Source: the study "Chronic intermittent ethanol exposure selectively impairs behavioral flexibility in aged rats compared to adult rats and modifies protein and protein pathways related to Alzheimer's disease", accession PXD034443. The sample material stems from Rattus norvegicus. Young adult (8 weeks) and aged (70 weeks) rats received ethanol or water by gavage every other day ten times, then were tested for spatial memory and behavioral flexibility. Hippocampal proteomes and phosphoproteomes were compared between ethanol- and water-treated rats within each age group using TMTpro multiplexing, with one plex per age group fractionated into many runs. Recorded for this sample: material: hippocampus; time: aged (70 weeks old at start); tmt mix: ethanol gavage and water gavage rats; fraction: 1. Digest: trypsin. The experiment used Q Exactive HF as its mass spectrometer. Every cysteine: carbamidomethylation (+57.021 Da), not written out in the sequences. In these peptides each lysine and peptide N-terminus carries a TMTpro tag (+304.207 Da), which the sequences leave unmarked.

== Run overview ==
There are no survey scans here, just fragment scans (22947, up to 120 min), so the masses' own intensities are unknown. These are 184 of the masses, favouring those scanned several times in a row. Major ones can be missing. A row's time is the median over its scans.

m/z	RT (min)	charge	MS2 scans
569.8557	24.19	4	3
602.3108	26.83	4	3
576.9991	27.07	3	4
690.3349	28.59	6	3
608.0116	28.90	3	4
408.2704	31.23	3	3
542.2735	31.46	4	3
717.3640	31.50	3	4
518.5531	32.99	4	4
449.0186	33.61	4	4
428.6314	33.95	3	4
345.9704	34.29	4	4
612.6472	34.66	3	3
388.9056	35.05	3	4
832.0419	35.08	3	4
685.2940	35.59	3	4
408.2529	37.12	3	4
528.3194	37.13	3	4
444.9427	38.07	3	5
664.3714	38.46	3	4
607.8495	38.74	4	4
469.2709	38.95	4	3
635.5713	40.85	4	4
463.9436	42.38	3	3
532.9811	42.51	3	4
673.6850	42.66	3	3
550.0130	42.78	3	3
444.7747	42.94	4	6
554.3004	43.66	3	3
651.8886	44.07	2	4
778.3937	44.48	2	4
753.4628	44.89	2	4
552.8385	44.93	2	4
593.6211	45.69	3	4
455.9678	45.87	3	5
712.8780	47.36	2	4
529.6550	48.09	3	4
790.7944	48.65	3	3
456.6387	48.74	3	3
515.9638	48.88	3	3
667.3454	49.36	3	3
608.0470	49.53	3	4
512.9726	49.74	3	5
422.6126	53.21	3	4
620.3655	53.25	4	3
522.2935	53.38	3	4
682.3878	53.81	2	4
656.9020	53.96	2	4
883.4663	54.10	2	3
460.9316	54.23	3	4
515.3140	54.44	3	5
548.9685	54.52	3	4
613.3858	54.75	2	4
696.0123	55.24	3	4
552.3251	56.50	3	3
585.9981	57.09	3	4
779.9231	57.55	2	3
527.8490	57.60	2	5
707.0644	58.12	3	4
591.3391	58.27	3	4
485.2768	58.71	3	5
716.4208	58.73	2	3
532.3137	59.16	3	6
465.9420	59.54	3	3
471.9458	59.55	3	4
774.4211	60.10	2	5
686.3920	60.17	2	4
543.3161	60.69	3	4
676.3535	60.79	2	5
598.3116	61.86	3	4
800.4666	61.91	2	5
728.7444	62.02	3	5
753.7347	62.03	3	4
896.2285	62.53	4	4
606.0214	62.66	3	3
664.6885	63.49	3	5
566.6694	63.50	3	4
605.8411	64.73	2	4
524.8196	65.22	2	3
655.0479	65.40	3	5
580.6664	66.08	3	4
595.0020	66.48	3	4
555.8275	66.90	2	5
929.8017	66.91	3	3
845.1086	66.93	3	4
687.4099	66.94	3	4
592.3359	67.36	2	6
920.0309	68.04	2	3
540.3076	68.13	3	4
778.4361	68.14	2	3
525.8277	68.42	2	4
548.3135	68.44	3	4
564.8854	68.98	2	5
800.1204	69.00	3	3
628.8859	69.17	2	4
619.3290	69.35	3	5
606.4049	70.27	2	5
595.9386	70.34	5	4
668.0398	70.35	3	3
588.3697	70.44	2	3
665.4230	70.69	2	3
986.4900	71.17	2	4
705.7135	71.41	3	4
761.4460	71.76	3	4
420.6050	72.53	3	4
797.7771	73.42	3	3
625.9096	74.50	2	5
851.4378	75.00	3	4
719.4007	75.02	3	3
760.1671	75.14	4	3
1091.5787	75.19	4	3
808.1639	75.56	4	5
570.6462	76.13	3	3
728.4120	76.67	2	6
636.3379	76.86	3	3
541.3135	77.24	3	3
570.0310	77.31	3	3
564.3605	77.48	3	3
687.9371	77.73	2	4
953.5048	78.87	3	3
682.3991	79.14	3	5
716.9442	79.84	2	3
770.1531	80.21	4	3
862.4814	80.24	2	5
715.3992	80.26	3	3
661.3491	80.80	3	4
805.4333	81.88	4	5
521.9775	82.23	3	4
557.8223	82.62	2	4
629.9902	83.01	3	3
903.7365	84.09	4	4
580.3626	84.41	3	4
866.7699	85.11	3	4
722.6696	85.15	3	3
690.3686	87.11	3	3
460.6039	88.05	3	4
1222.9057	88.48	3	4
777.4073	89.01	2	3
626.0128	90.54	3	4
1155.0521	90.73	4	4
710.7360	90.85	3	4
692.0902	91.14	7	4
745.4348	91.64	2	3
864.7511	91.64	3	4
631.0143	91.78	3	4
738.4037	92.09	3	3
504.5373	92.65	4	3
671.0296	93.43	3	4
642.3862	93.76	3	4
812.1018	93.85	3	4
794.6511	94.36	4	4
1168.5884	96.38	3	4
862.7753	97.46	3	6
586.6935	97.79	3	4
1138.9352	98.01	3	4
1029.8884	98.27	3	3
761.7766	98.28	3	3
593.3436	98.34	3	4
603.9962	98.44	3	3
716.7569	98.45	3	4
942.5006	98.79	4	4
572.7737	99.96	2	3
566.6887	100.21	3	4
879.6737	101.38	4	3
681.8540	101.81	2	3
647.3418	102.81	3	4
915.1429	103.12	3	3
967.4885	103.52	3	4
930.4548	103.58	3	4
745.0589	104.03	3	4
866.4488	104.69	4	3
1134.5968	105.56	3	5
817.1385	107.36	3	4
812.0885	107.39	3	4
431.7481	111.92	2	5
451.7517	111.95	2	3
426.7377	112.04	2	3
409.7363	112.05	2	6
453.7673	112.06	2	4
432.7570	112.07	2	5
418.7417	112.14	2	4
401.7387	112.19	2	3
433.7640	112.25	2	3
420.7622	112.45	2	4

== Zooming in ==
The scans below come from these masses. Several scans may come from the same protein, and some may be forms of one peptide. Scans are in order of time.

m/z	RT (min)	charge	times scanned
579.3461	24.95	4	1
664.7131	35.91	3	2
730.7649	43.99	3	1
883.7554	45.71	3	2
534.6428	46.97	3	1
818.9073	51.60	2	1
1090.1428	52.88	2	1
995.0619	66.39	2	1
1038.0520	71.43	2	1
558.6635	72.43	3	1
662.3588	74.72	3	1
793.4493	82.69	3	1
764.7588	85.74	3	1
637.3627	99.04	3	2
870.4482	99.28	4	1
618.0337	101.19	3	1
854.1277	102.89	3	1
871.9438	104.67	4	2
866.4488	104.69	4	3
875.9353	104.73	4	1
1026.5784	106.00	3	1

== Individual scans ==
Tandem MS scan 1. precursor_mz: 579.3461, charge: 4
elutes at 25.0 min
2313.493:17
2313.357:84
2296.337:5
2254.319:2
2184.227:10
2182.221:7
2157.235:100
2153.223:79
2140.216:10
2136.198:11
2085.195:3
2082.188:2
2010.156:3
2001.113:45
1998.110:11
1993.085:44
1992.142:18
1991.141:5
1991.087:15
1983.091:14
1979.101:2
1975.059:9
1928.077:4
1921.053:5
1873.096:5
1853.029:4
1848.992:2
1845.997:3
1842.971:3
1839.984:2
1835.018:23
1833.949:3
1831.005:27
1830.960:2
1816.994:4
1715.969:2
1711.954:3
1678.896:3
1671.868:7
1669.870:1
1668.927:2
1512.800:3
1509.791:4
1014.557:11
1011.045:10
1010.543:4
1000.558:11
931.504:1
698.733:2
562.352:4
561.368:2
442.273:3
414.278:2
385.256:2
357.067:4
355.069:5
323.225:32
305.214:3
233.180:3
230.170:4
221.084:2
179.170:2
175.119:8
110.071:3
Peak annotations: nothing assigned
Best match: no reliable match

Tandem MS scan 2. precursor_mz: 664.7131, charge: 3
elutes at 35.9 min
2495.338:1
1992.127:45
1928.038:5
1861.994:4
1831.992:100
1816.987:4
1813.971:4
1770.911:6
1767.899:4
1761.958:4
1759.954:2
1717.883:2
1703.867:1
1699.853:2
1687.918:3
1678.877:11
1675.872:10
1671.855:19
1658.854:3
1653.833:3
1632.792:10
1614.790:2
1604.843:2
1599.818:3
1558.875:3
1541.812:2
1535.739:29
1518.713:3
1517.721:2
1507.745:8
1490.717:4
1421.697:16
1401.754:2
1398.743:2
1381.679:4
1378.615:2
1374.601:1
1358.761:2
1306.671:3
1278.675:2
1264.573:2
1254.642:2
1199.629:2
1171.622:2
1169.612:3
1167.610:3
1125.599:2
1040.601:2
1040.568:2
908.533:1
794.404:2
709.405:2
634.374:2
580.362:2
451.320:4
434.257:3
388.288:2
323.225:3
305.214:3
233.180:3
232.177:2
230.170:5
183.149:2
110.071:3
Peak annotations: 451.32 is y1; 580.36 is y2; 709.41 is y3; 1358.76 is y6; 1558.88 is y8; 434.26 is b1; 634.37 is b3; 794.40 is b4; 1541.81 is b8; 1992.13 is precursor; 305.21 is intact tag
Best match: ESLCGKEEK, probability 90%
Source protein: Potassium voltage-gated channel subfamily A member 4 (Kcna4, P15385)

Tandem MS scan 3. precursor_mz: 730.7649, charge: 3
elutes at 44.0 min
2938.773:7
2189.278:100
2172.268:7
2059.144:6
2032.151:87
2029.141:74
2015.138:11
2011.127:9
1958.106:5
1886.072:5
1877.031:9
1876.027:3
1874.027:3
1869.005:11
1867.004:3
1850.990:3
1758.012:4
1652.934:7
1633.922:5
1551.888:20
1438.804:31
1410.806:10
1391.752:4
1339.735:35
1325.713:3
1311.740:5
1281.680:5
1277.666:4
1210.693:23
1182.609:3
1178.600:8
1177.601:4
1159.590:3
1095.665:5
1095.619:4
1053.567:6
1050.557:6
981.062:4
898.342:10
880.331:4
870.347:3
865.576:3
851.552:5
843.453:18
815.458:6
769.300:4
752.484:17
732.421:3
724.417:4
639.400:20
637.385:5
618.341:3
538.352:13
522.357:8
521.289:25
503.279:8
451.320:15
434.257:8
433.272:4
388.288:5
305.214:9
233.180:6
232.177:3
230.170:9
Peak annotations: 451.32 is y1; 538.35 is y2; 639.40 is y3; 752.48 is y4; 851.55 is y5; 1095.62 is y7; 1325.71 is y9; 1758.01 is y10; 433.27 is b1; 865.58 is b2; 1095.67 is b4; 1210.69 is b5; 1339.74 is b6; 1438.80 is b7; 1551.89 is b8; 1652.93 is b9; 1311.74 is a6; 1410.81 is a7; 305.21 is intact tag
Best match: QKTEDEVLTSK, probability 99%
Source protein: RCG51149 (Trir, A6IY38)

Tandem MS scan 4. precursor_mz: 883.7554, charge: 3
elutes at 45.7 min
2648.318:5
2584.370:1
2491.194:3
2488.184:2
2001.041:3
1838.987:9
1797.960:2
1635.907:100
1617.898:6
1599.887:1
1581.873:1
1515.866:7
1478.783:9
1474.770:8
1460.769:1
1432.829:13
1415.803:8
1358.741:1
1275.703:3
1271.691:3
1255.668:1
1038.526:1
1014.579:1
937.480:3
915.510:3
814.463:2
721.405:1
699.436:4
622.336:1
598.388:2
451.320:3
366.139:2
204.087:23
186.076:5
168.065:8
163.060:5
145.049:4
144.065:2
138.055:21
Peak annotations: 451.32 is y1; 598.39 is y2; 699.44 is y3; 814.46 is y4; 915.51 is y5; 1014.58 is y6; 138.06 is HexNAc fragment; 144.07 is HexNAc fragment; 168.07 is HexNAc-2H2O; 186.08 is HexNAc-H2O; 204.09 is HexNAc; 366.14 is HexHexNAc; 1432.83 is Y0; 1635.91 is Y1; 1838.99 is Y2; 2001.04 is Y3
Best match: N[+1216.4229]VTDTFK, probability 90%
Source protein: Adhesion G protein-coupled receptor B3 (Adgrb3, D4A831)

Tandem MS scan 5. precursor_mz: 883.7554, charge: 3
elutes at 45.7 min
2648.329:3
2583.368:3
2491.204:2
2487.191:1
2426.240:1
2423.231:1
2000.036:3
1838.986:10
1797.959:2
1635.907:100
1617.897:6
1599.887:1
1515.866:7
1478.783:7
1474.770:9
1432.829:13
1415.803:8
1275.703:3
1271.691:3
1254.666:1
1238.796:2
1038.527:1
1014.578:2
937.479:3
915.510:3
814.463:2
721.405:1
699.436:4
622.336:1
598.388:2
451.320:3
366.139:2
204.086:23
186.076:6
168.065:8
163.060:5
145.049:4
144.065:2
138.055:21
Peak annotations: 451.32 is y1; 598.39 is y2; 699.44 is y3; 814.46 is y4; 915.51 is y5; 1014.58 is y6; 138.06 is HexNAc fragment; 144.07 is HexNAc fragment; 168.07 is HexNAc-2H2O; 186.08 is HexNAc-H2O; 204.09 is HexNAc; 366.14 is HexHexNAc; 1432.83 is Y0; 1635.91 is Y1; 1838.99 is Y2
Best match: N[+1216.4229]VTDTFK, probability 90%
Source protein: Adhesion G protein-coupled receptor B3 (Adgrb3, D4A831)

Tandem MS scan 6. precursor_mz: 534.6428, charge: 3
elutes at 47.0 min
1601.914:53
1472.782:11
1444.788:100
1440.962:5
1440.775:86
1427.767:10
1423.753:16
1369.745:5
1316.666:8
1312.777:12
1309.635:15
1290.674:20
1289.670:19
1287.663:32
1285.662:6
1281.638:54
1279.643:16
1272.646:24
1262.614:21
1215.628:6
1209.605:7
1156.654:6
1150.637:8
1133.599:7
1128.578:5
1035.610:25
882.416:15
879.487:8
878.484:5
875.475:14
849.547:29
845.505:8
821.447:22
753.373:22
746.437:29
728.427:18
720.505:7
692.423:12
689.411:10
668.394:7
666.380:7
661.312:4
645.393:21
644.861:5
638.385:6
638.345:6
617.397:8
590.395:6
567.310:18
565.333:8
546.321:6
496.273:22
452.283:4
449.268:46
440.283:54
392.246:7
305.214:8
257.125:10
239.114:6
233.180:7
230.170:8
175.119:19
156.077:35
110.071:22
Peak annotations: 175.12 is y1; 720.51 is y3; 849.55 is y4; 1035.61 is y6; 1150.64 is y7; 452.28 is b1; 567.31 is b2; 638.35 is b3; 753.37 is b4; 882.42 is b5; 590.40 is y2-NH3; 1601.91 is precursor; 305.21 is intact tag
Best match: FDADEIKR, probability 85%
Source protein: Calcineurin subunit B type 1 (Ppp3r1, P63100)

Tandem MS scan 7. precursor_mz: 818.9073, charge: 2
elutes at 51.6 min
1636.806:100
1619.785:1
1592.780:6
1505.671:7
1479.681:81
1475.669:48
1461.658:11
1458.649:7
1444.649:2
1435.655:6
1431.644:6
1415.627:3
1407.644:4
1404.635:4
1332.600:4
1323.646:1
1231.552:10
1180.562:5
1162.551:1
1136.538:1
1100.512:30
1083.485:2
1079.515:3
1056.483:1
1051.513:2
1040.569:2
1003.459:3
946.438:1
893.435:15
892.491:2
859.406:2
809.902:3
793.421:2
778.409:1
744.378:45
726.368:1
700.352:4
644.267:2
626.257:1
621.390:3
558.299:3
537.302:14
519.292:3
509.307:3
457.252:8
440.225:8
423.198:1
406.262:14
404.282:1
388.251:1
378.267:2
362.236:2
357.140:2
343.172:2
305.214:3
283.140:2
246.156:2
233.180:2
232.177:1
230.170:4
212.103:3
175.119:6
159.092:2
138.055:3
Peak annotations: 175.12 is y1; 246.16 is y2; 457.25 is y4; 558.30 is y5; 744.38 is y6; 859.41 is y7; 946.44 is y8; 1003.46 is y9; 1100.51 is y10; 1231.55 is y11; 406.26 is b1; 537.30 is b2; 778.41 is b5; 893.44 is b6; 1079.52 is b7; 1180.56 is b8; 343.17 is y3-NH3; 440.23 is y4-NH3; 726.37 is y6-H2O; 1083.49 is y10-NH3; 519.29 is b2-H2O; 1162.55 is b8-H2O; 378.27 is a1; 509.31 is a2; 1051.51 is a7; 809.90 is precursor-H2O²⁺; 1636.81 is precursor; 283.14 is int(PNA); 357.14 is int(PGSD); 644.27 is int(PGSDWT); 159.09 is imm W; 305.21 is intact tag
Best match: TMPGSDWTPNAR, probability 99%
Source protein: Methionine--tRNA ligase, cytoplasmic (Mars1, D3Z941)

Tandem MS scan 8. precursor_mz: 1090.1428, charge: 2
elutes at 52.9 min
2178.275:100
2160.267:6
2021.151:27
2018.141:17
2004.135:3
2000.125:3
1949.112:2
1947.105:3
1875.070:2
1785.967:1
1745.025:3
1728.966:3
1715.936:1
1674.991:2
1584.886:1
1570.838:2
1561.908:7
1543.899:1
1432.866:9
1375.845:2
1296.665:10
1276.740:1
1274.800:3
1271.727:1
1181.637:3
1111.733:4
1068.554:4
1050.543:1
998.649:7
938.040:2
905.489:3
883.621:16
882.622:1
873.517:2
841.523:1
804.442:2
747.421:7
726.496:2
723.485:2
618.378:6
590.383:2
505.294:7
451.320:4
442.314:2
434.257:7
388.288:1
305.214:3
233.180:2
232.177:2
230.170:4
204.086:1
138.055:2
Peak annotations: 451.32 is y1; 883.62 is y2; 998.65 is y3; 1111.73 is y4; 1274.80 is y5; 1375.85 is y6; 1432.87 is y7; 1561.91 is y8; 1674.99 is y9; 873.52 is y10²⁺; 434.26 is b1; 505.29 is b2; 618.38 is b3; 747.42 is b4; 804.44 is b5; 905.49 is b6; 1068.55 is b7; 1181.64 is b8; 1296.67 is b9; 1728.97 is b10; 1543.90 is y8-H2O; 1050.54 is b7-H2O; 590.38 is a3; 305.21 is intact tag
Best match: EAIEGTYIDKK, probability 99%
Source protein: Small ribosomal subunit protein uS17 (Rps11, P62282)

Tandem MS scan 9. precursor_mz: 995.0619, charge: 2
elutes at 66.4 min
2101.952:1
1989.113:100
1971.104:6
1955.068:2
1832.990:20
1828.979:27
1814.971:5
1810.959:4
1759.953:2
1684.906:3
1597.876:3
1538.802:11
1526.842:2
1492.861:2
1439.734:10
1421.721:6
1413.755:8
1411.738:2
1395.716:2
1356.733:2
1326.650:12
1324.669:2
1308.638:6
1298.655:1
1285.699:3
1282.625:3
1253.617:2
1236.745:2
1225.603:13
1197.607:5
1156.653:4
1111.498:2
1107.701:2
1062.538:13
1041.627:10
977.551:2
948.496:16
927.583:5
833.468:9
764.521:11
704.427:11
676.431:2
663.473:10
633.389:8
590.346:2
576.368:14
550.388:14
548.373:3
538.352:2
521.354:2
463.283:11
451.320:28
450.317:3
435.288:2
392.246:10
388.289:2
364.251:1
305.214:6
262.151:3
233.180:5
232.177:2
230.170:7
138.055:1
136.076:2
Peak annotations: 451.32 is y1; 550.39 is y2; 663.47 is y3; 764.52 is y4; 927.58 is y5; 1041.63 is y6; 1156.65 is y7; 1285.70 is y8; 1356.73 is y9; 1413.76 is y10; 1526.84 is y11; 1597.88 is y12; 392.25 is b1; 463.28 is b2; 576.37 is b3; 633.39 is b4; 704.43 is b5; 833.47 is b6; 948.50 is b7; 1062.54 is b8; 1225.60 is b9; 1326.65 is b10; 1439.73 is b11; 1538.80 is b12; 1308.64 is b10-H2O; 1421.72 is b11-H2O; 364.25 is a1; 435.29 is a2; 548.37 is a3; 676.43 is a5; 1197.61 is a9; 1298.66 is a10; 1411.74 is a11; 1989.11 is precursor; 136.08 is imm Y; 305.21 is intact tag
Best match: SALGAEDNYTLVK, probability 99%
Source protein: Methionine--tRNA ligase, cytoplasmic (Mars1, D3Z941)

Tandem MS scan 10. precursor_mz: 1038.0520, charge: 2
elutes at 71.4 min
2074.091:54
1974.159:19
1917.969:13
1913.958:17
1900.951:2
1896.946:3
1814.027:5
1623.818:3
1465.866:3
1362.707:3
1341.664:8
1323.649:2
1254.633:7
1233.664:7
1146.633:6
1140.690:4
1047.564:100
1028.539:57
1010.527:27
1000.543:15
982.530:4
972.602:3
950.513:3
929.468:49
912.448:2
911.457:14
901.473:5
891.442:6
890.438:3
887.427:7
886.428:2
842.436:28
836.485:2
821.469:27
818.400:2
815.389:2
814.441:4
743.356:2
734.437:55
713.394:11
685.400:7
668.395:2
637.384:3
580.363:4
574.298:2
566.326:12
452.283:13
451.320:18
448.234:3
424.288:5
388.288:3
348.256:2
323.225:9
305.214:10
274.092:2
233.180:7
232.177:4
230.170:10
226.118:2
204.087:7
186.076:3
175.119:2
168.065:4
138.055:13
Peak annotations: 451.32 is y1; 580.36 is y2; 637.38 is y3; 734.44 is y4; 821.47 is y5; 950.51 is y6; 1047.56 is y7; 1146.63 is y8; 1233.66 is y9; 1362.71 is y10; 1623.82 is y12; 452.28 is b1; 566.33 is b2; 713.39 is b3; 842.44 is b4; 929.47 is b5; 1028.54 is b6; 1254.63 is b8; 1341.66 is b9; 911.46 is b5-H2O; 912.45 is b5-NH3; 1010.53 is b6-H2O; 1323.65 is b9-H2O; 424.29 is a1; 685.40 is a3; 814.44 is a4; 901.47 is a5; 1000.54 is a6; 305.21 is intact tag
Best match: FNFESVPESPGEK, probability 99%
Source protein: Trafficking protein particle complex subunit 9 (Trappc9, E9PU02)

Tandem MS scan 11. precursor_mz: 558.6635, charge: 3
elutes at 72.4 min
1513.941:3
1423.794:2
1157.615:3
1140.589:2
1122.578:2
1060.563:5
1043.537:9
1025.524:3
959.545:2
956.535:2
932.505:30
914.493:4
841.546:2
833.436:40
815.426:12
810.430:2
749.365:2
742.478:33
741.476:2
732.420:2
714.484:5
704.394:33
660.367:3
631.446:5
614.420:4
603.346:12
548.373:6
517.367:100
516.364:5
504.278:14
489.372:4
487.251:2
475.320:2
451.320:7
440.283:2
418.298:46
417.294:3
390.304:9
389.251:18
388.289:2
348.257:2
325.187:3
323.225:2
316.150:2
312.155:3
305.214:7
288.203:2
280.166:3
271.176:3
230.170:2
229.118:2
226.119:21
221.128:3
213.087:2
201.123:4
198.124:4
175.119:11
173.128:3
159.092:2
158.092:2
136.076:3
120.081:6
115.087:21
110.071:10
Peak annotations: 175.12 is y1; 288.20 is y2; 389.25 is y3; 504.28 is y4; 603.35 is y5; 704.39 is y6; 833.44 is y7; 932.51 is y8; 1060.56 is y9; 1157.62 is y10; 418.30 is b1; 517.37 is b2; 614.42 is b3; 742.48 is b4; 841.55 is b5; 158.09 is y1-NH3; 271.18 is y2-NH3; 487.25 is y4-NH3; 815.43 is y7-H2O; 914.49 is y8-H2O; 1043.54 is y9-NH3; 1140.59 is y10-NH3; 390.30 is a1; 489.37 is a2; 714.48 is a4; 173.13 is int(TV-CO); 198.12 is int(PQ-CO); 201.12 is int(TV); 226.12 is int(PQ); 229.12 is int(VE); 316.15 is int(TVD); 325.19 is int(VPQ); 305.21 is intact tag
Best match: IVPQVETVDTLR, probability 99%
Source protein: Mitogen-activated protein kinase kinase kinase 4 (Map3k4, A0A8I5ZUS1)

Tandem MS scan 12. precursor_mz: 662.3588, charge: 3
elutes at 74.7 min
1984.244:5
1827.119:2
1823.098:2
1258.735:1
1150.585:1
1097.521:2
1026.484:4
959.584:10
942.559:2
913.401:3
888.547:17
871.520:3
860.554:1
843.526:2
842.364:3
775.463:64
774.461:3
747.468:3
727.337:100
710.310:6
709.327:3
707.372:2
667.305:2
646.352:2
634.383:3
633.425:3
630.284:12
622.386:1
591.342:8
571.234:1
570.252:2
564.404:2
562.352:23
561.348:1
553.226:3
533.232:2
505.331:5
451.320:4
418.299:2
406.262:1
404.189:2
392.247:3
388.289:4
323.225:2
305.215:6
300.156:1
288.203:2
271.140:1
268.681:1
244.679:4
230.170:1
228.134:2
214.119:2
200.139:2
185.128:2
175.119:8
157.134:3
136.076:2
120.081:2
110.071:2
Peak annotations: 175.12 is y1; 404.19 is y3; 533.23 is y4; 630.28 is y5; 727.34 is y6; 842.36 is y7; 913.40 is y8; 1026.48 is y9; 1097.52 is y10; 392.25 is b1; 505.33 is b2; 562.35 is b3; 775.46 is b5; 888.55 is b6; 959.58 is b7; 1258.74 is b10; 709.33 is y6-H2O; 710.31 is y6-NH3; 871.52 is b6-NH3; 942.56 is b7-NH3; 747.47 is a5; 860.55 is a6; 157.13 is int(LA-CO); 185.13 is int(LA); 200.14 is int(NL-CO); 214.12 is int(VN); 228.13 is int(NL); 271.14 is int(GVN); 300.16 is int(LAD); 553.23 is int(PPEND); 305.22 is intact tag
Best match: SLGVNLALADPPENDR, probability 99%
Source protein: VPS35 endosomal protein-sorting factor-like (Vps35l, Q5XI83)

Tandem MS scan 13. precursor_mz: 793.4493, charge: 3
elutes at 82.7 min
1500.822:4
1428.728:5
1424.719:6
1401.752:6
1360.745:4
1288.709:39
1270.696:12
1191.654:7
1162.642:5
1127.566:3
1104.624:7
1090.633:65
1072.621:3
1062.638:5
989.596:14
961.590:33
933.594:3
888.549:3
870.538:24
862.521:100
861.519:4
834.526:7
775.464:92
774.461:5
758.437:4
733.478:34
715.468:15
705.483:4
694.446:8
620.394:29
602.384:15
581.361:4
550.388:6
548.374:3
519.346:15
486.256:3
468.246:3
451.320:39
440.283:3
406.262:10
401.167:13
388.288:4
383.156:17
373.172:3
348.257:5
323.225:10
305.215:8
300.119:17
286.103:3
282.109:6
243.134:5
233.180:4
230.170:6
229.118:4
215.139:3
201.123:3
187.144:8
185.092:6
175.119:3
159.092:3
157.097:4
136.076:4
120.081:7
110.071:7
Peak annotations: 451.32 is y1; 550.39 is y2; 775.46 is y4; 888.55 is y5; 989.60 is y6; 1104.62 is y7; 1191.65 is y8; 1288.71 is y9; 406.26 is b1; 519.35 is b2; 620.39 is b3; 733.48 is b4; 862.52 is b5; 961.59 is b6; 1090.63 is b7; 758.44 is y4-NH3; 870.54 is y5-H2O; 1270.70 is y9-H2O; 602.38 is b3-H2O; 715.47 is b4-H2O; 1072.62 is b7-H2O; 705.48 is a4; 834.53 is a5; 933.59 is a6; 1062.64 is a7; 157.10 is int(PS-CO); 185.09 is int(PS); 187.14 is int(IT-CO); 201.12 is int(EV-CO); 215.14 is int(IT); 229.12 is int(EV); 243.13 is int(LE); 282.11 is int(PSD-H2O); 300.12 is int(PSD); 401.17 is int(PSDT); 305.22 is intact tag
Best match: TITLEVEPSDTIE[-18.0106]NVK, probability 90%
Source protein: Ubiquitin-ribosomal protein eS31 fusion protein (Rps27a, P62982) (or a close relative)

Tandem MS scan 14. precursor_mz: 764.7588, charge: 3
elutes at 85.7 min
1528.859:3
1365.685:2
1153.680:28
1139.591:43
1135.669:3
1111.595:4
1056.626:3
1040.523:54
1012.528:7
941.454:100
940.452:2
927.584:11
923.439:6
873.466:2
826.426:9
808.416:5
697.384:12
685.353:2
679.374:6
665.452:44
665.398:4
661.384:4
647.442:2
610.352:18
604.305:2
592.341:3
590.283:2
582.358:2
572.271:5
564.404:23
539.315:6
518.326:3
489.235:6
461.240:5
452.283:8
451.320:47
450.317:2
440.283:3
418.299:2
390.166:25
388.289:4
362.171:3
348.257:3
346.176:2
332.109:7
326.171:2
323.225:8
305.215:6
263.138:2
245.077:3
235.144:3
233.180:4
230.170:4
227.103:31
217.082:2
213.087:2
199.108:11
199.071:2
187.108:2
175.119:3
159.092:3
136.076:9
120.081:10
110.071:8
Peak annotations: 451.32 is y1; 564.40 is y2; 665.45 is y3; 927.58 is y5; 1056.63 is y6; 1153.68 is y7; 452.28 is b1; 539.32 is b2; 610.35 is b3; 697.38 is b4; 826.43 is b5; 941.45 is b6; 1040.52 is b7; 1139.59 is b8; 1365.69 is b10; 647.44 is y3-H2O; 1135.67 is y7-H2O; 592.34 is b3-H2O; 679.37 is b4-H2O; 808.42 is b5-H2O; 923.44 is b6-H2O; 582.36 is a3; 1012.53 is a7; 1111.60 is a8; 199.07 is int(SE-H2O); 199.11 is int(PE-CO); 217.08 is int(SE); 227.10 is int(PE); 235.14 is int(YV-CO); 245.08 is int(ED); 263.14 is int(YV); 326.17 is int(VPE); 332.11 is int(SED); 390.17 is int(PEY); 489.24 is int(VPEY); 590.28 is int(PEYVT); 120.08 is imm F; 136.08 is imm Y; 305.22 is intact tag
Best match: FSASEDVVPEYVTLK, probability 99%
Source protein: Protein disulfide-isomerase TMX3 (Tmx3, M0R402)

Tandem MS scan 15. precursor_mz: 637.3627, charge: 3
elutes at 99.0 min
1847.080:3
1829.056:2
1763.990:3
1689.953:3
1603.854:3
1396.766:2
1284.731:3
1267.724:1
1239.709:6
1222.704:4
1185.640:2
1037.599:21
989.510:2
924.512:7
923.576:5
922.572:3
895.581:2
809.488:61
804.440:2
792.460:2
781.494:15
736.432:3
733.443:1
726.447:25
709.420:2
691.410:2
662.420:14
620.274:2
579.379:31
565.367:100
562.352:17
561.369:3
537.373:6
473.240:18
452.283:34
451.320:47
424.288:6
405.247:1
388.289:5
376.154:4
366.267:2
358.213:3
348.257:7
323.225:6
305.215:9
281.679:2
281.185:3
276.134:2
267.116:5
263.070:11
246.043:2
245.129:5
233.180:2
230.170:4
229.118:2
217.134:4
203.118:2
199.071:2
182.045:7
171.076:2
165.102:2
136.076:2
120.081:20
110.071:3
Peak annotations: 451.32 is y1; 579.38 is y2; 726.45 is y3; 452.28 is b1; 565.37 is b2; 662.42 is b3; 809.49 is b4; 922.57 is b5; 1037.60 is b6; 561.37 is y2-H2O; 562.35 is y2-NH3; 281.68 is y2-NH3²⁺; 709.42 is y3-NH3; 924.51 is y5-CH4SO; 424.29 is a1; 537.37 is a2; 781.49 is a4; 217.13 is int(PF-CO); 229.12 is int(LD); 245.13 is int(PF); 263.07 is int(DM[+15.9949]); 276.13 is int(FQ); 358.21 is int(LPF); 376.15 is int(LDM[+15.9949]); 473.24 is int(PFLD); 620.27 is int(PFLDM[+15.9949]); 120.08 is imm F; 305.22 is intact tag
Best match: FLPFLDM[+15.9949]FQK, probability 99%
Source protein: VPS35 endosomal protein-sorting factor-like (Vps35l, Q5XI83)

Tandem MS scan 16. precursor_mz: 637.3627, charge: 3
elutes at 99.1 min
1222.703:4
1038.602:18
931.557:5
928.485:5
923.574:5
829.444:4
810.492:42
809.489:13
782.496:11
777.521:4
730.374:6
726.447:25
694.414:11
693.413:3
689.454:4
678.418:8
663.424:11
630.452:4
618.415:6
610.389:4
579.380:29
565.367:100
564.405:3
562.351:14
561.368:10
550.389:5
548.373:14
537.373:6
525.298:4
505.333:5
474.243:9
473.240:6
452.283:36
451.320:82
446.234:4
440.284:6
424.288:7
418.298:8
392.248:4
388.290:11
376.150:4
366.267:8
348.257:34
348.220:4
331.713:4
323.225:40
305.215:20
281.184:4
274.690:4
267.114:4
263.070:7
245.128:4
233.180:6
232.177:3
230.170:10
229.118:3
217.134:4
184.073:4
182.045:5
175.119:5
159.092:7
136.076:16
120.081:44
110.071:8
The same precursor as scan 15 and at about the same time. Shared peaks include that scan's b1, b2, b4, y1, y2 and y3.
Peak annotations: 451.32 is y1; 579.38 is y2; 726.45 is y3; 452.28 is b1; 565.37 is b2; 809.49 is b4; 561.37 is y2-H2O; 562.35 is y2-NH3; 424.29 is a1; 537.37 is a2; 217.13 is int(PF-CO); 229.12 is int(LD); 245.13 is int(PF); 263.07 is int(DM[+15.9949]); 473.24 is int(PFLD); 120.08 is imm F; 305.22 is intact tag
Best match: FLPFLDM[+15.9949]FQK, probability 99%
Source protein: VPS35 endosomal protein-sorting factor-like (Vps35l, Q5XI83)

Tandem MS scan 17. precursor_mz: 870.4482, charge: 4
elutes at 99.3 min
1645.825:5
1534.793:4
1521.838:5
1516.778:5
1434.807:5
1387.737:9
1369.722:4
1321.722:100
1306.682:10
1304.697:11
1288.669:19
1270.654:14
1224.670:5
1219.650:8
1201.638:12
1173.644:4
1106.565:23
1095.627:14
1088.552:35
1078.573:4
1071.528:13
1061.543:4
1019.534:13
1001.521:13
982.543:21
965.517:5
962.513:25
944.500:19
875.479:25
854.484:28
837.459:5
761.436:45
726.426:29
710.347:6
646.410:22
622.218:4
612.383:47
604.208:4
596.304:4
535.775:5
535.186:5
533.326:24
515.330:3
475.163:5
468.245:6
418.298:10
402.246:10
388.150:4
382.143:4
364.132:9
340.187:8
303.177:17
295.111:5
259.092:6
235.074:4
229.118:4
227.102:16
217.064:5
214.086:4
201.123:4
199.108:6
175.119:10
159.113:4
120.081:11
Peak annotations: 175.12 is y1; 303.18 is y2; 402.25 is y3; 515.33 is y4; 612.38 is y5; 726.43 is y6; 854.48 is y7; 982.54 is y8; 1095.63 is y9; 1224.67 is y10; 1321.72 is y11; 1434.81 is y12; 1521.84 is y13; 418.30 is b1; 533.33 is b2; 646.41 is b3; 761.44 is b4; 875.48 is b5; 962.51 is b6; 1019.53 is b7; 1106.57 is b8; 1219.65 is b9; 1306.68 is b10; 1534.79 is b12; 837.46 is y7-NH3; 965.52 is y8-NH3; 1304.70 is y11-NH3; 944.50 is b6-H2O; 1001.52 is b7-H2O; 1088.55 is b8-H2O; 1201.64 is b9-H2O; 1288.67 is b10-H2O; 1387.74 is b11-H2O; 1516.78 is b12-H2O; 1645.83 is b13-H2O; 1078.57 is a8; 199.11 is int(PE-CO); 201.12 is int(SL); 217.06 is int(M[+15.9949]S-H2O); 227.10 is int(PE); 229.12 is int(DL); 235.07 is int(M[+15.9949]S); 259.09 is int(EE); 295.11 is int(FM[+15.9949]); 340.19 is int(LPE); 364.13 is int(FM[+15.9949]S-H2O); 382.14 is int(FM[+15.9949]S); 468.25 is int(PELQ); 596.30 is int(PELQQ); 710.35 is int(PELQQN); 120.08 is imm F
Best match: LDLDNSGSLSVEEFM[+15.9949]SLPELQQNPLVQR, probability 99%
Source protein: Calcineurin subunit B type 1 (Ppp3r1, P63100)

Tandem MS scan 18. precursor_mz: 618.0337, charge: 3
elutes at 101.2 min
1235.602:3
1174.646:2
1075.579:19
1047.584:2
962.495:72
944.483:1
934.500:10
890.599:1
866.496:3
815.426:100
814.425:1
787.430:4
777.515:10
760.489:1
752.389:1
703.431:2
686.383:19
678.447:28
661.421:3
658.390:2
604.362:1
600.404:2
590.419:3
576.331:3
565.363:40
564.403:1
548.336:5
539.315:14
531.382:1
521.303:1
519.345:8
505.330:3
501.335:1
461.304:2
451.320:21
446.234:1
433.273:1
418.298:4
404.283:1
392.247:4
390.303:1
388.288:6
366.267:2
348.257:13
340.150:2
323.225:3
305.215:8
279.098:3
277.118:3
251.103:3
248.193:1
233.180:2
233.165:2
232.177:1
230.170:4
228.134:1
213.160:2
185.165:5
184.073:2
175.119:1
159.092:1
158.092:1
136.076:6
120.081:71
Peak annotations: 451.32 is y1; 565.36 is y2; 678.45 is y3; 777.52 is y4; 890.60 is y5; 392.25 is b1; 539.32 is b2; 686.38 is b3; 815.43 is b4; 962.50 is b5; 1075.58 is b6; 1174.65 is b7; 548.34 is y2-NH3; 661.42 is y3-NH3; 760.49 is y4-NH3; 521.30 is b2-H2O; 944.48 is b5-H2O; 658.39 is a3; 787.43 is a4; 934.50 is a5; 1047.58 is a6; 185.17 is int(LV-CO); 213.16 is int(LV); 228.13 is int(LN); 277.12 is int(FE); 120.08 is imm F; 305.22 is intact tag
Best match: SFFEFLVLNK, probability 99%
Source protein: Adhesion G protein-coupled receptor B3 (Adgrb3, D4A831)

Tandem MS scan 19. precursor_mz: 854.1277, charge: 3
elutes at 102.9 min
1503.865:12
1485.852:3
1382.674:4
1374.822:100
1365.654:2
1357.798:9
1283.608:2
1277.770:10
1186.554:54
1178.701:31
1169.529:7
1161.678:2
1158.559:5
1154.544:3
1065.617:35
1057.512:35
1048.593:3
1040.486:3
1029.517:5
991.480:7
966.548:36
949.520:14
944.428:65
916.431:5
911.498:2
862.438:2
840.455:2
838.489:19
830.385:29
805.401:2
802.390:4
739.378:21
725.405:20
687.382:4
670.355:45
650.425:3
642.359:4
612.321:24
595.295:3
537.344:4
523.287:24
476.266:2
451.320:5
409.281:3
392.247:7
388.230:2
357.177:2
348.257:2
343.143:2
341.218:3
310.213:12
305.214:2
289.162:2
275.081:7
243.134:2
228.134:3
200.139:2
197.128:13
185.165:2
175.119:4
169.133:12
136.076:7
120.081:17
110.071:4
Peak annotations: 175.12 is y1; 289.16 is y2; 388.23 is y3; 612.32 is y5; 725.41 is y6; 838.49 is y7; 966.55 is y8; 1065.62 is y9; 1178.70 is y10; 1277.77 is y11; 1374.82 is y12; 1503.87 is y13; 392.25 is b1; 523.29 is b2; 670.36 is b3; 830.39 is b4; 944.43 is b5; 1057.51 is b6; 1186.55 is b7; 1283.61 is b8; 1382.67 is b9; 595.30 is y5-NH3; 949.52 is y8-NH3; 1048.59 is y9-NH3; 1161.68 is y10-NH3; 1357.80 is y12-NH3; 1485.85 is y13-H2O; 1040.49 is b6-NH3; 1169.53 is b7-NH3; 1365.65 is b9-NH3; 642.36 is a3; 802.39 is a4; 916.43 is a5; 1029.52 is a6; 1158.56 is a7; 169.13 is int(PV-CO); 197.13 is int(PV); 200.14 is int(NL-CO); 228.13 is int(NL); 243.13 is int(LE); 275.08 is int(CN); 310.21 is int(PVL); 341.22 is int(LVQ); 357.18 is int(NLE); 409.28 is int(PVLV); 650.43 is int(PVLVQL); 110.07 is imm H; 120.08 is imm F; 305.21 is intact tag
Best match: SMFCNLEPVLVQLIHSVNR, probability 99%
Source protein: VPS35 endosomal protein-sorting factor-like (Vps35l, Q5XI83)

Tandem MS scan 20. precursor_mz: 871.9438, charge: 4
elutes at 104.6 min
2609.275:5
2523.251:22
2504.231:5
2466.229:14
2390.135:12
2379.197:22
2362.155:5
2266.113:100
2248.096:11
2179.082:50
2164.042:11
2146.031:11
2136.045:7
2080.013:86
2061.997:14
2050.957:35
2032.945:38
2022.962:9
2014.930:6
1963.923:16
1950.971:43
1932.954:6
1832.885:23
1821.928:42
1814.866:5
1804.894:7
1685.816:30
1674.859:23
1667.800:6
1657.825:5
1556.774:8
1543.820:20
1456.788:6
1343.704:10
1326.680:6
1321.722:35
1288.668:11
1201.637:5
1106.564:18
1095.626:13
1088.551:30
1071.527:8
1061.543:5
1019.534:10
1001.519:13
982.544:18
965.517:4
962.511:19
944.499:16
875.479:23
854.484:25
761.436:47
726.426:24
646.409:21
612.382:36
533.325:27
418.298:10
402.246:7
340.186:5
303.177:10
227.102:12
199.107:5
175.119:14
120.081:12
Compared with scan 17, this peptide measures about 5.98 Da heavier. Shared peaks include that scan's y2, y3, y5, y6, y7, y8, y9 and y11.
Peak annotations: 175.12 is y1; 303.18 is y2; 402.25 is y3; 612.38 is y5; 726.43 is y6; 854.48 is y7; 982.54 is y8; 1095.63 is y9; 1321.72 is y11; 1950.97 is y16; 2080.01 is y17; 2179.08 is y18; 2266.11 is y19; 2379.20 is y20; 2466.23 is y21; 2523.25 is y22; 418.30 is b1; 533.33 is b2; 646.41 is b3; 761.44 is b4; 875.48 is b5; 962.51 is b6; 1019.53 is b7; 1106.56 is b8; 1685.82 is b13; 1832.89 is b14; 1963.92 is b15; 2050.96 is b16; 2164.04 is b17; 2390.14 is b19; 965.52 is y8-NH3; 1932.95 is y16-H2O; 2062.00 is y17-H2O; 2248.10 is y19-H2O; 2362.16 is y20-NH3; 944.50 is b6-H2O; 1001.52 is b7-H2O; 1088.55 is b8-H2O; 1201.64 is b9-H2O; 1288.67 is b10-H2O; 1667.80 is b13-H2O; 1814.87 is b14-H2O; 2032.95 is b16-H2O; 2146.03 is b17-H2O; 1657.83 is a13; 1804.89 is a14; 2022.96 is a16; 2136.05 is a17; 199.11 is int(PE-CO); 227.10 is int(PE); 340.19 is int(LPE); 120.08 is imm F
Best match: LDLDNSGSLSVEEFMSLPELQQNPLVQR and a sodium ion in place of a proton (+21.982 Da), position not fixed by the fragments, probability 90%
Source protein: Calcineurin subunit B type 1 (Ppp3r1, P63100)

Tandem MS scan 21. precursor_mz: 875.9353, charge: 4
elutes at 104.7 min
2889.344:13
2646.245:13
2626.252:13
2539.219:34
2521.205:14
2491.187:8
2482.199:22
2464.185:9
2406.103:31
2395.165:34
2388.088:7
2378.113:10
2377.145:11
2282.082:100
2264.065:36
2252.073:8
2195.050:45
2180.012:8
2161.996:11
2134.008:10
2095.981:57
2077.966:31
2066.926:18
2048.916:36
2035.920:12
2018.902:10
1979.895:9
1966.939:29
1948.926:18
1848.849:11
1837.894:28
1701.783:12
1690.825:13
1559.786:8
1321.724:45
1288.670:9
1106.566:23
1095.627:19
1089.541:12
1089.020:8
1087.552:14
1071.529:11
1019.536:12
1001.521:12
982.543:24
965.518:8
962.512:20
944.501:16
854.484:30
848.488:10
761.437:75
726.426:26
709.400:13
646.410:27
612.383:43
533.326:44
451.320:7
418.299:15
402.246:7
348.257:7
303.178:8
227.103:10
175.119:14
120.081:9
Relative to scan 20, the neutral mass is about 15.97 Da heavier. Shared peaks include scan 20's y2, y3, y5, y6, y7, y8, y9 and y11. Moved by the same mass: that scan's b13 to 1701.78, b14 to 1848.85, b15 to 1979.90, b16 to 2066.93, b17 to 2180.01.
Peak annotations: 175.12 is y1; 303.18 is y2; 402.25 is y3; 612.38 is y5; 726.43 is y6; 854.48 is y7; 982.54 is y8; 1095.63 is y9; 1321.72 is y11; 1966.94 is y16; 2095.98 is y17; 2195.05 is y18; 2282.08 is y19; 2395.17 is y20; 2482.20 is y21; 2539.22 is y22; 2626.25 is y23; 418.30 is b1; 533.33 is b2; 646.41 is b3; 761.44 is b4; 962.51 is b6; 1019.54 is b7; 1106.57 is b8; 1701.78 is b13; 1848.85 is b14; 1979.90 is b15; 2066.93 is b16; 2180.01 is b17; 2406.10 is b19; 2889.34 is b23; 709.40 is y6-NH3; 965.52 is y8-NH3; 1948.93 is y16-H2O; 2077.97 is y17-H2O; 1089.02 is y18-H2O²⁺; 2264.07 is y19-H2O; 2377.15 is y20-H2O; 2464.19 is y21-H2O; 2521.21 is y22-H2O; 944.50 is b6-H2O; 1001.52 is b7-H2O; 1089.54 is b8-NH3; 1288.67 is b10-H2O; 2048.92 is b16-H2O; 2162.00 is b17-H2O; 2388.09 is b19-H2O; 2378.11 is a19; 227.10 is int(PE); 120.08 is imm F
Best match: LDLDNSGSLSVEEFMSLPELQQNPLVQR, carrying a calcium ion in place of two protons (+37.947 Da) at an undetermined site, probability 90%
Source protein: Calcineurin subunit B type 1 (Ppp3r1, P63100)

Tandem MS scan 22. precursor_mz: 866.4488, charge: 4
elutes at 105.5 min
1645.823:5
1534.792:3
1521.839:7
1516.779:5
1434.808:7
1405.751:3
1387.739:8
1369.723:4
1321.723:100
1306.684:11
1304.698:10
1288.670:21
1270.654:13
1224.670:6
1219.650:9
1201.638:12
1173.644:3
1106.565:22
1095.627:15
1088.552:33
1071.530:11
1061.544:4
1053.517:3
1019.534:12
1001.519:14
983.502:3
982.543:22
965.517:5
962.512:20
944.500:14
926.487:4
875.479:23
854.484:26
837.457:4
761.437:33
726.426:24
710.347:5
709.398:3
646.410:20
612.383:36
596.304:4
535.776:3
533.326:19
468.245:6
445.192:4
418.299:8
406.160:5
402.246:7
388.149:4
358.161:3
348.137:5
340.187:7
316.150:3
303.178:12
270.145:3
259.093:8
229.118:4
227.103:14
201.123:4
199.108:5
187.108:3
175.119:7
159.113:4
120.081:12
Against scan 17, the neutral mass is about 16.00 Da lighter. The peaks in common include scan 17's y6, y7, y8, y9, y10, y11, y12 and y13.
Peak annotations: 175.12 is y1; 303.18 is y2; 402.25 is y3; 612.38 is y5; 726.43 is y6; 854.48 is y7; 982.54 is y8; 1095.63 is y9; 1224.67 is y10; 1321.72 is y11; 1434.81 is y12; 1521.84 is y13; 418.30 is b1; 533.33 is b2; 646.41 is b3; 761.44 is b4; 875.48 is b5; 962.51 is b6; 1019.53 is b7; 1106.57 is b8; 1219.65 is b9; 1306.68 is b10; 1405.75 is b11; 1534.79 is b12; 709.40 is y6-NH3; 837.46 is y7-NH3; 965.52 is y8-NH3; 1304.70 is y11-NH3; 944.50 is b6-H2O; 1001.52 is b7-H2O; 1088.55 is b8-H2O; 1201.64 is b9-H2O; 1288.67 is b10-H2O; 1387.74 is b11-H2O; 1516.78 is b12-H2O; 1645.82 is b13-H2O; 159.11 is int(SV-CO); 187.11 is int(SV); 199.11 is int(PE-CO); 201.12 is int(SL); 227.10 is int(PE); 229.12 is int(DL); 259.09 is int(EE); 316.15 is int(SVE); 340.19 is int(LPE); 358.16 is int(VEE); 388.15 is int(EEF-H2O); 406.16 is int(EEF); 445.19 is int(SVEE); 468.25 is int(PELQ); 596.30 is int(PELQQ); 710.35 is int(PELQQN); 120.08 is imm F
Best match: LDLDNSGSLSVEEFMSLPELQQNPLVQR, probability 99%
Source protein: Calcineurin subunit B type 1 (Ppp3r1, P63100)

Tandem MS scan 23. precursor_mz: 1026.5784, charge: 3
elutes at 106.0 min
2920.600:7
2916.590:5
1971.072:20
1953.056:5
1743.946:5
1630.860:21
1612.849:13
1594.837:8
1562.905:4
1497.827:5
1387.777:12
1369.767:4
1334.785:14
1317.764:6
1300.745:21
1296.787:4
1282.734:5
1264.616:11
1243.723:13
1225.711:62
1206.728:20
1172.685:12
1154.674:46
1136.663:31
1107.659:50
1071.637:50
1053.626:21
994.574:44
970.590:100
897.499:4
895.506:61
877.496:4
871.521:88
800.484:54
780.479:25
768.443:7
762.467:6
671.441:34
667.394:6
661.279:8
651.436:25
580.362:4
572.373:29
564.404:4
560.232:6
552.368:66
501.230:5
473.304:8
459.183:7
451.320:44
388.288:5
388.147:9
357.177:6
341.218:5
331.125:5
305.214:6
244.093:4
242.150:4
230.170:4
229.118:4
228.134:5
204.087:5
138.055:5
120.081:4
Peak annotations: 451.32 is y1; 552.37 is y2; 651.44 is y3; 780.48 is y4; 895.51 is y5; 994.57 is y6; 1107.66 is y7; 1206.73 is y8; 1334.79 is y9; 1562.91 is y11; 473.30 is b2; 572.37 is b3; 671.44 is b4; 800.48 is b5; 871.52 is b6; 970.59 is b7; 1071.64 is b8; 1172.69 is b9; 1243.72 is b10; 1300.75 is b11; 1387.78 is b12; 1630.86 is b14; 1743.95 is b15; 1971.07 is b17; 762.47 is y4-H2O; 877.50 is y5-H2O; 1317.76 is y9-NH3; 1053.63 is b8-H2O; 1154.67 is b9-H2O; 1225.71 is b10-H2O; 1282.73 is b11-H2O; 1369.77 is b12-H2O; 1497.83 is b13-H2O; 1612.85 is b14-H2O; 1953.06 is b17-H2O; 228.13 is int(QV); 229.12 is int(VE); 242.15 is int(IQ); 244.09 is int(QD); 331.13 is int(SQD); 341.22 is int(IQV); 357.18 is int(QDI); 388.15 is int(GSQD); 305.21 is intact tag
Best match: PAVVEAVTTAGSQDIQVLVDEVTK, probability 98%
Source protein: Methionine--tRNA ligase, cytoplasmic (Mars1, D3Z941)

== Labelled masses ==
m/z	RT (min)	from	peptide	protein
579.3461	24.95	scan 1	unlabelled	-
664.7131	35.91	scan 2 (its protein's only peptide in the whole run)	ESLCGKEEK	Kcna4 (rests on one peptide)
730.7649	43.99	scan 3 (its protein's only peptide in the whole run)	QKTEDEVLTSK	Trir (rests on one peptide)
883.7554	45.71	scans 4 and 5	N[+1216.4229]VTDTFK	Adgrb3
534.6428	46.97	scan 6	FDADEIKR	Ppp3r1
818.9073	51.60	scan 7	TMPGSDWTPNAR	Mars1
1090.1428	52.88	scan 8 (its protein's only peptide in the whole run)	EAIEGTYIDKK	Rps11 (rests on one peptide)
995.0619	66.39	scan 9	SALGAEDNYTLVK	Mars1
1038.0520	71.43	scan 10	FNFESVPESPGEK	Trappc9
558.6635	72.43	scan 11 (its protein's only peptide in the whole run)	IVPQVETVDTLR	Map3k4 (rests on one peptide)
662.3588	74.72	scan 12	SLGVNLALADPPENDR	Vps35l
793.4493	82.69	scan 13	TITLEVEPSDTIE[-18.0106]NVK	Rps27a (or a close relative)
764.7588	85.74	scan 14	FSASEDVVPEYVTLK	Tmx3
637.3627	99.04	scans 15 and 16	FLPFLDM[+15.9949]FQK	Vps35l
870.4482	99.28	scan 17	LDLDNSGSLSVEEFM[+15.9949]SLPELQQNPLVQR	Ppp3r1
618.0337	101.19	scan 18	SFFEFLVLNK	Adgrb3
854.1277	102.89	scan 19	SMFCNLEPVLVQLIHSVNR	Vps35l
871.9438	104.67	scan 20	LDLDNSGSLSVEEFMSLPELQQNPLVQR + a sodium ion in place of a proton (+21.982 Da) (site open)	Ppp3r1
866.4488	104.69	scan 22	LDLDNSGSLSVEEFMSLPELQQNPLVQR	Ppp3r1
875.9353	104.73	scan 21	LDLDNSGSLSVEEFMSLPELQQNPLVQR with a calcium ion in place of two protons (+37.947 Da) (unlocalised)	Ppp3r1
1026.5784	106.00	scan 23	PAVVEAVTTAGSQDIQVLVDEVTK	Mars1

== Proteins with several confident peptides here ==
- Scans 4, 5 and 18: 2 peptides of Adhesion G protein-coupled receptor B3 (Adgrb3, D4A831). These scans cover residues 151-160 and 625-631 of its 1522 residues.
- Scans 6, 17, 20, 21 and 22: 2 peptides of Calcineurin subunit B type 1 (Ppp3r1, P63100). These scans cover residues 15-22 and 30-57 of its 170 residues.
- Scans 7, 9 and 23: 3 peptides of Methionine--tRNA ligase, cytoplasmic (Mars1, D3Z941). These scans cover residues 470-481, 569-581 and 830-853 of its 979 residues.
- Scans 12, 15, 16 and 19: 3 peptides of VPS35 endosomal protein-sorting factor-like (Vps35l, Q5XI83). These scans cover residues 467-482, 569-578 and 635-653 of its 936 residues.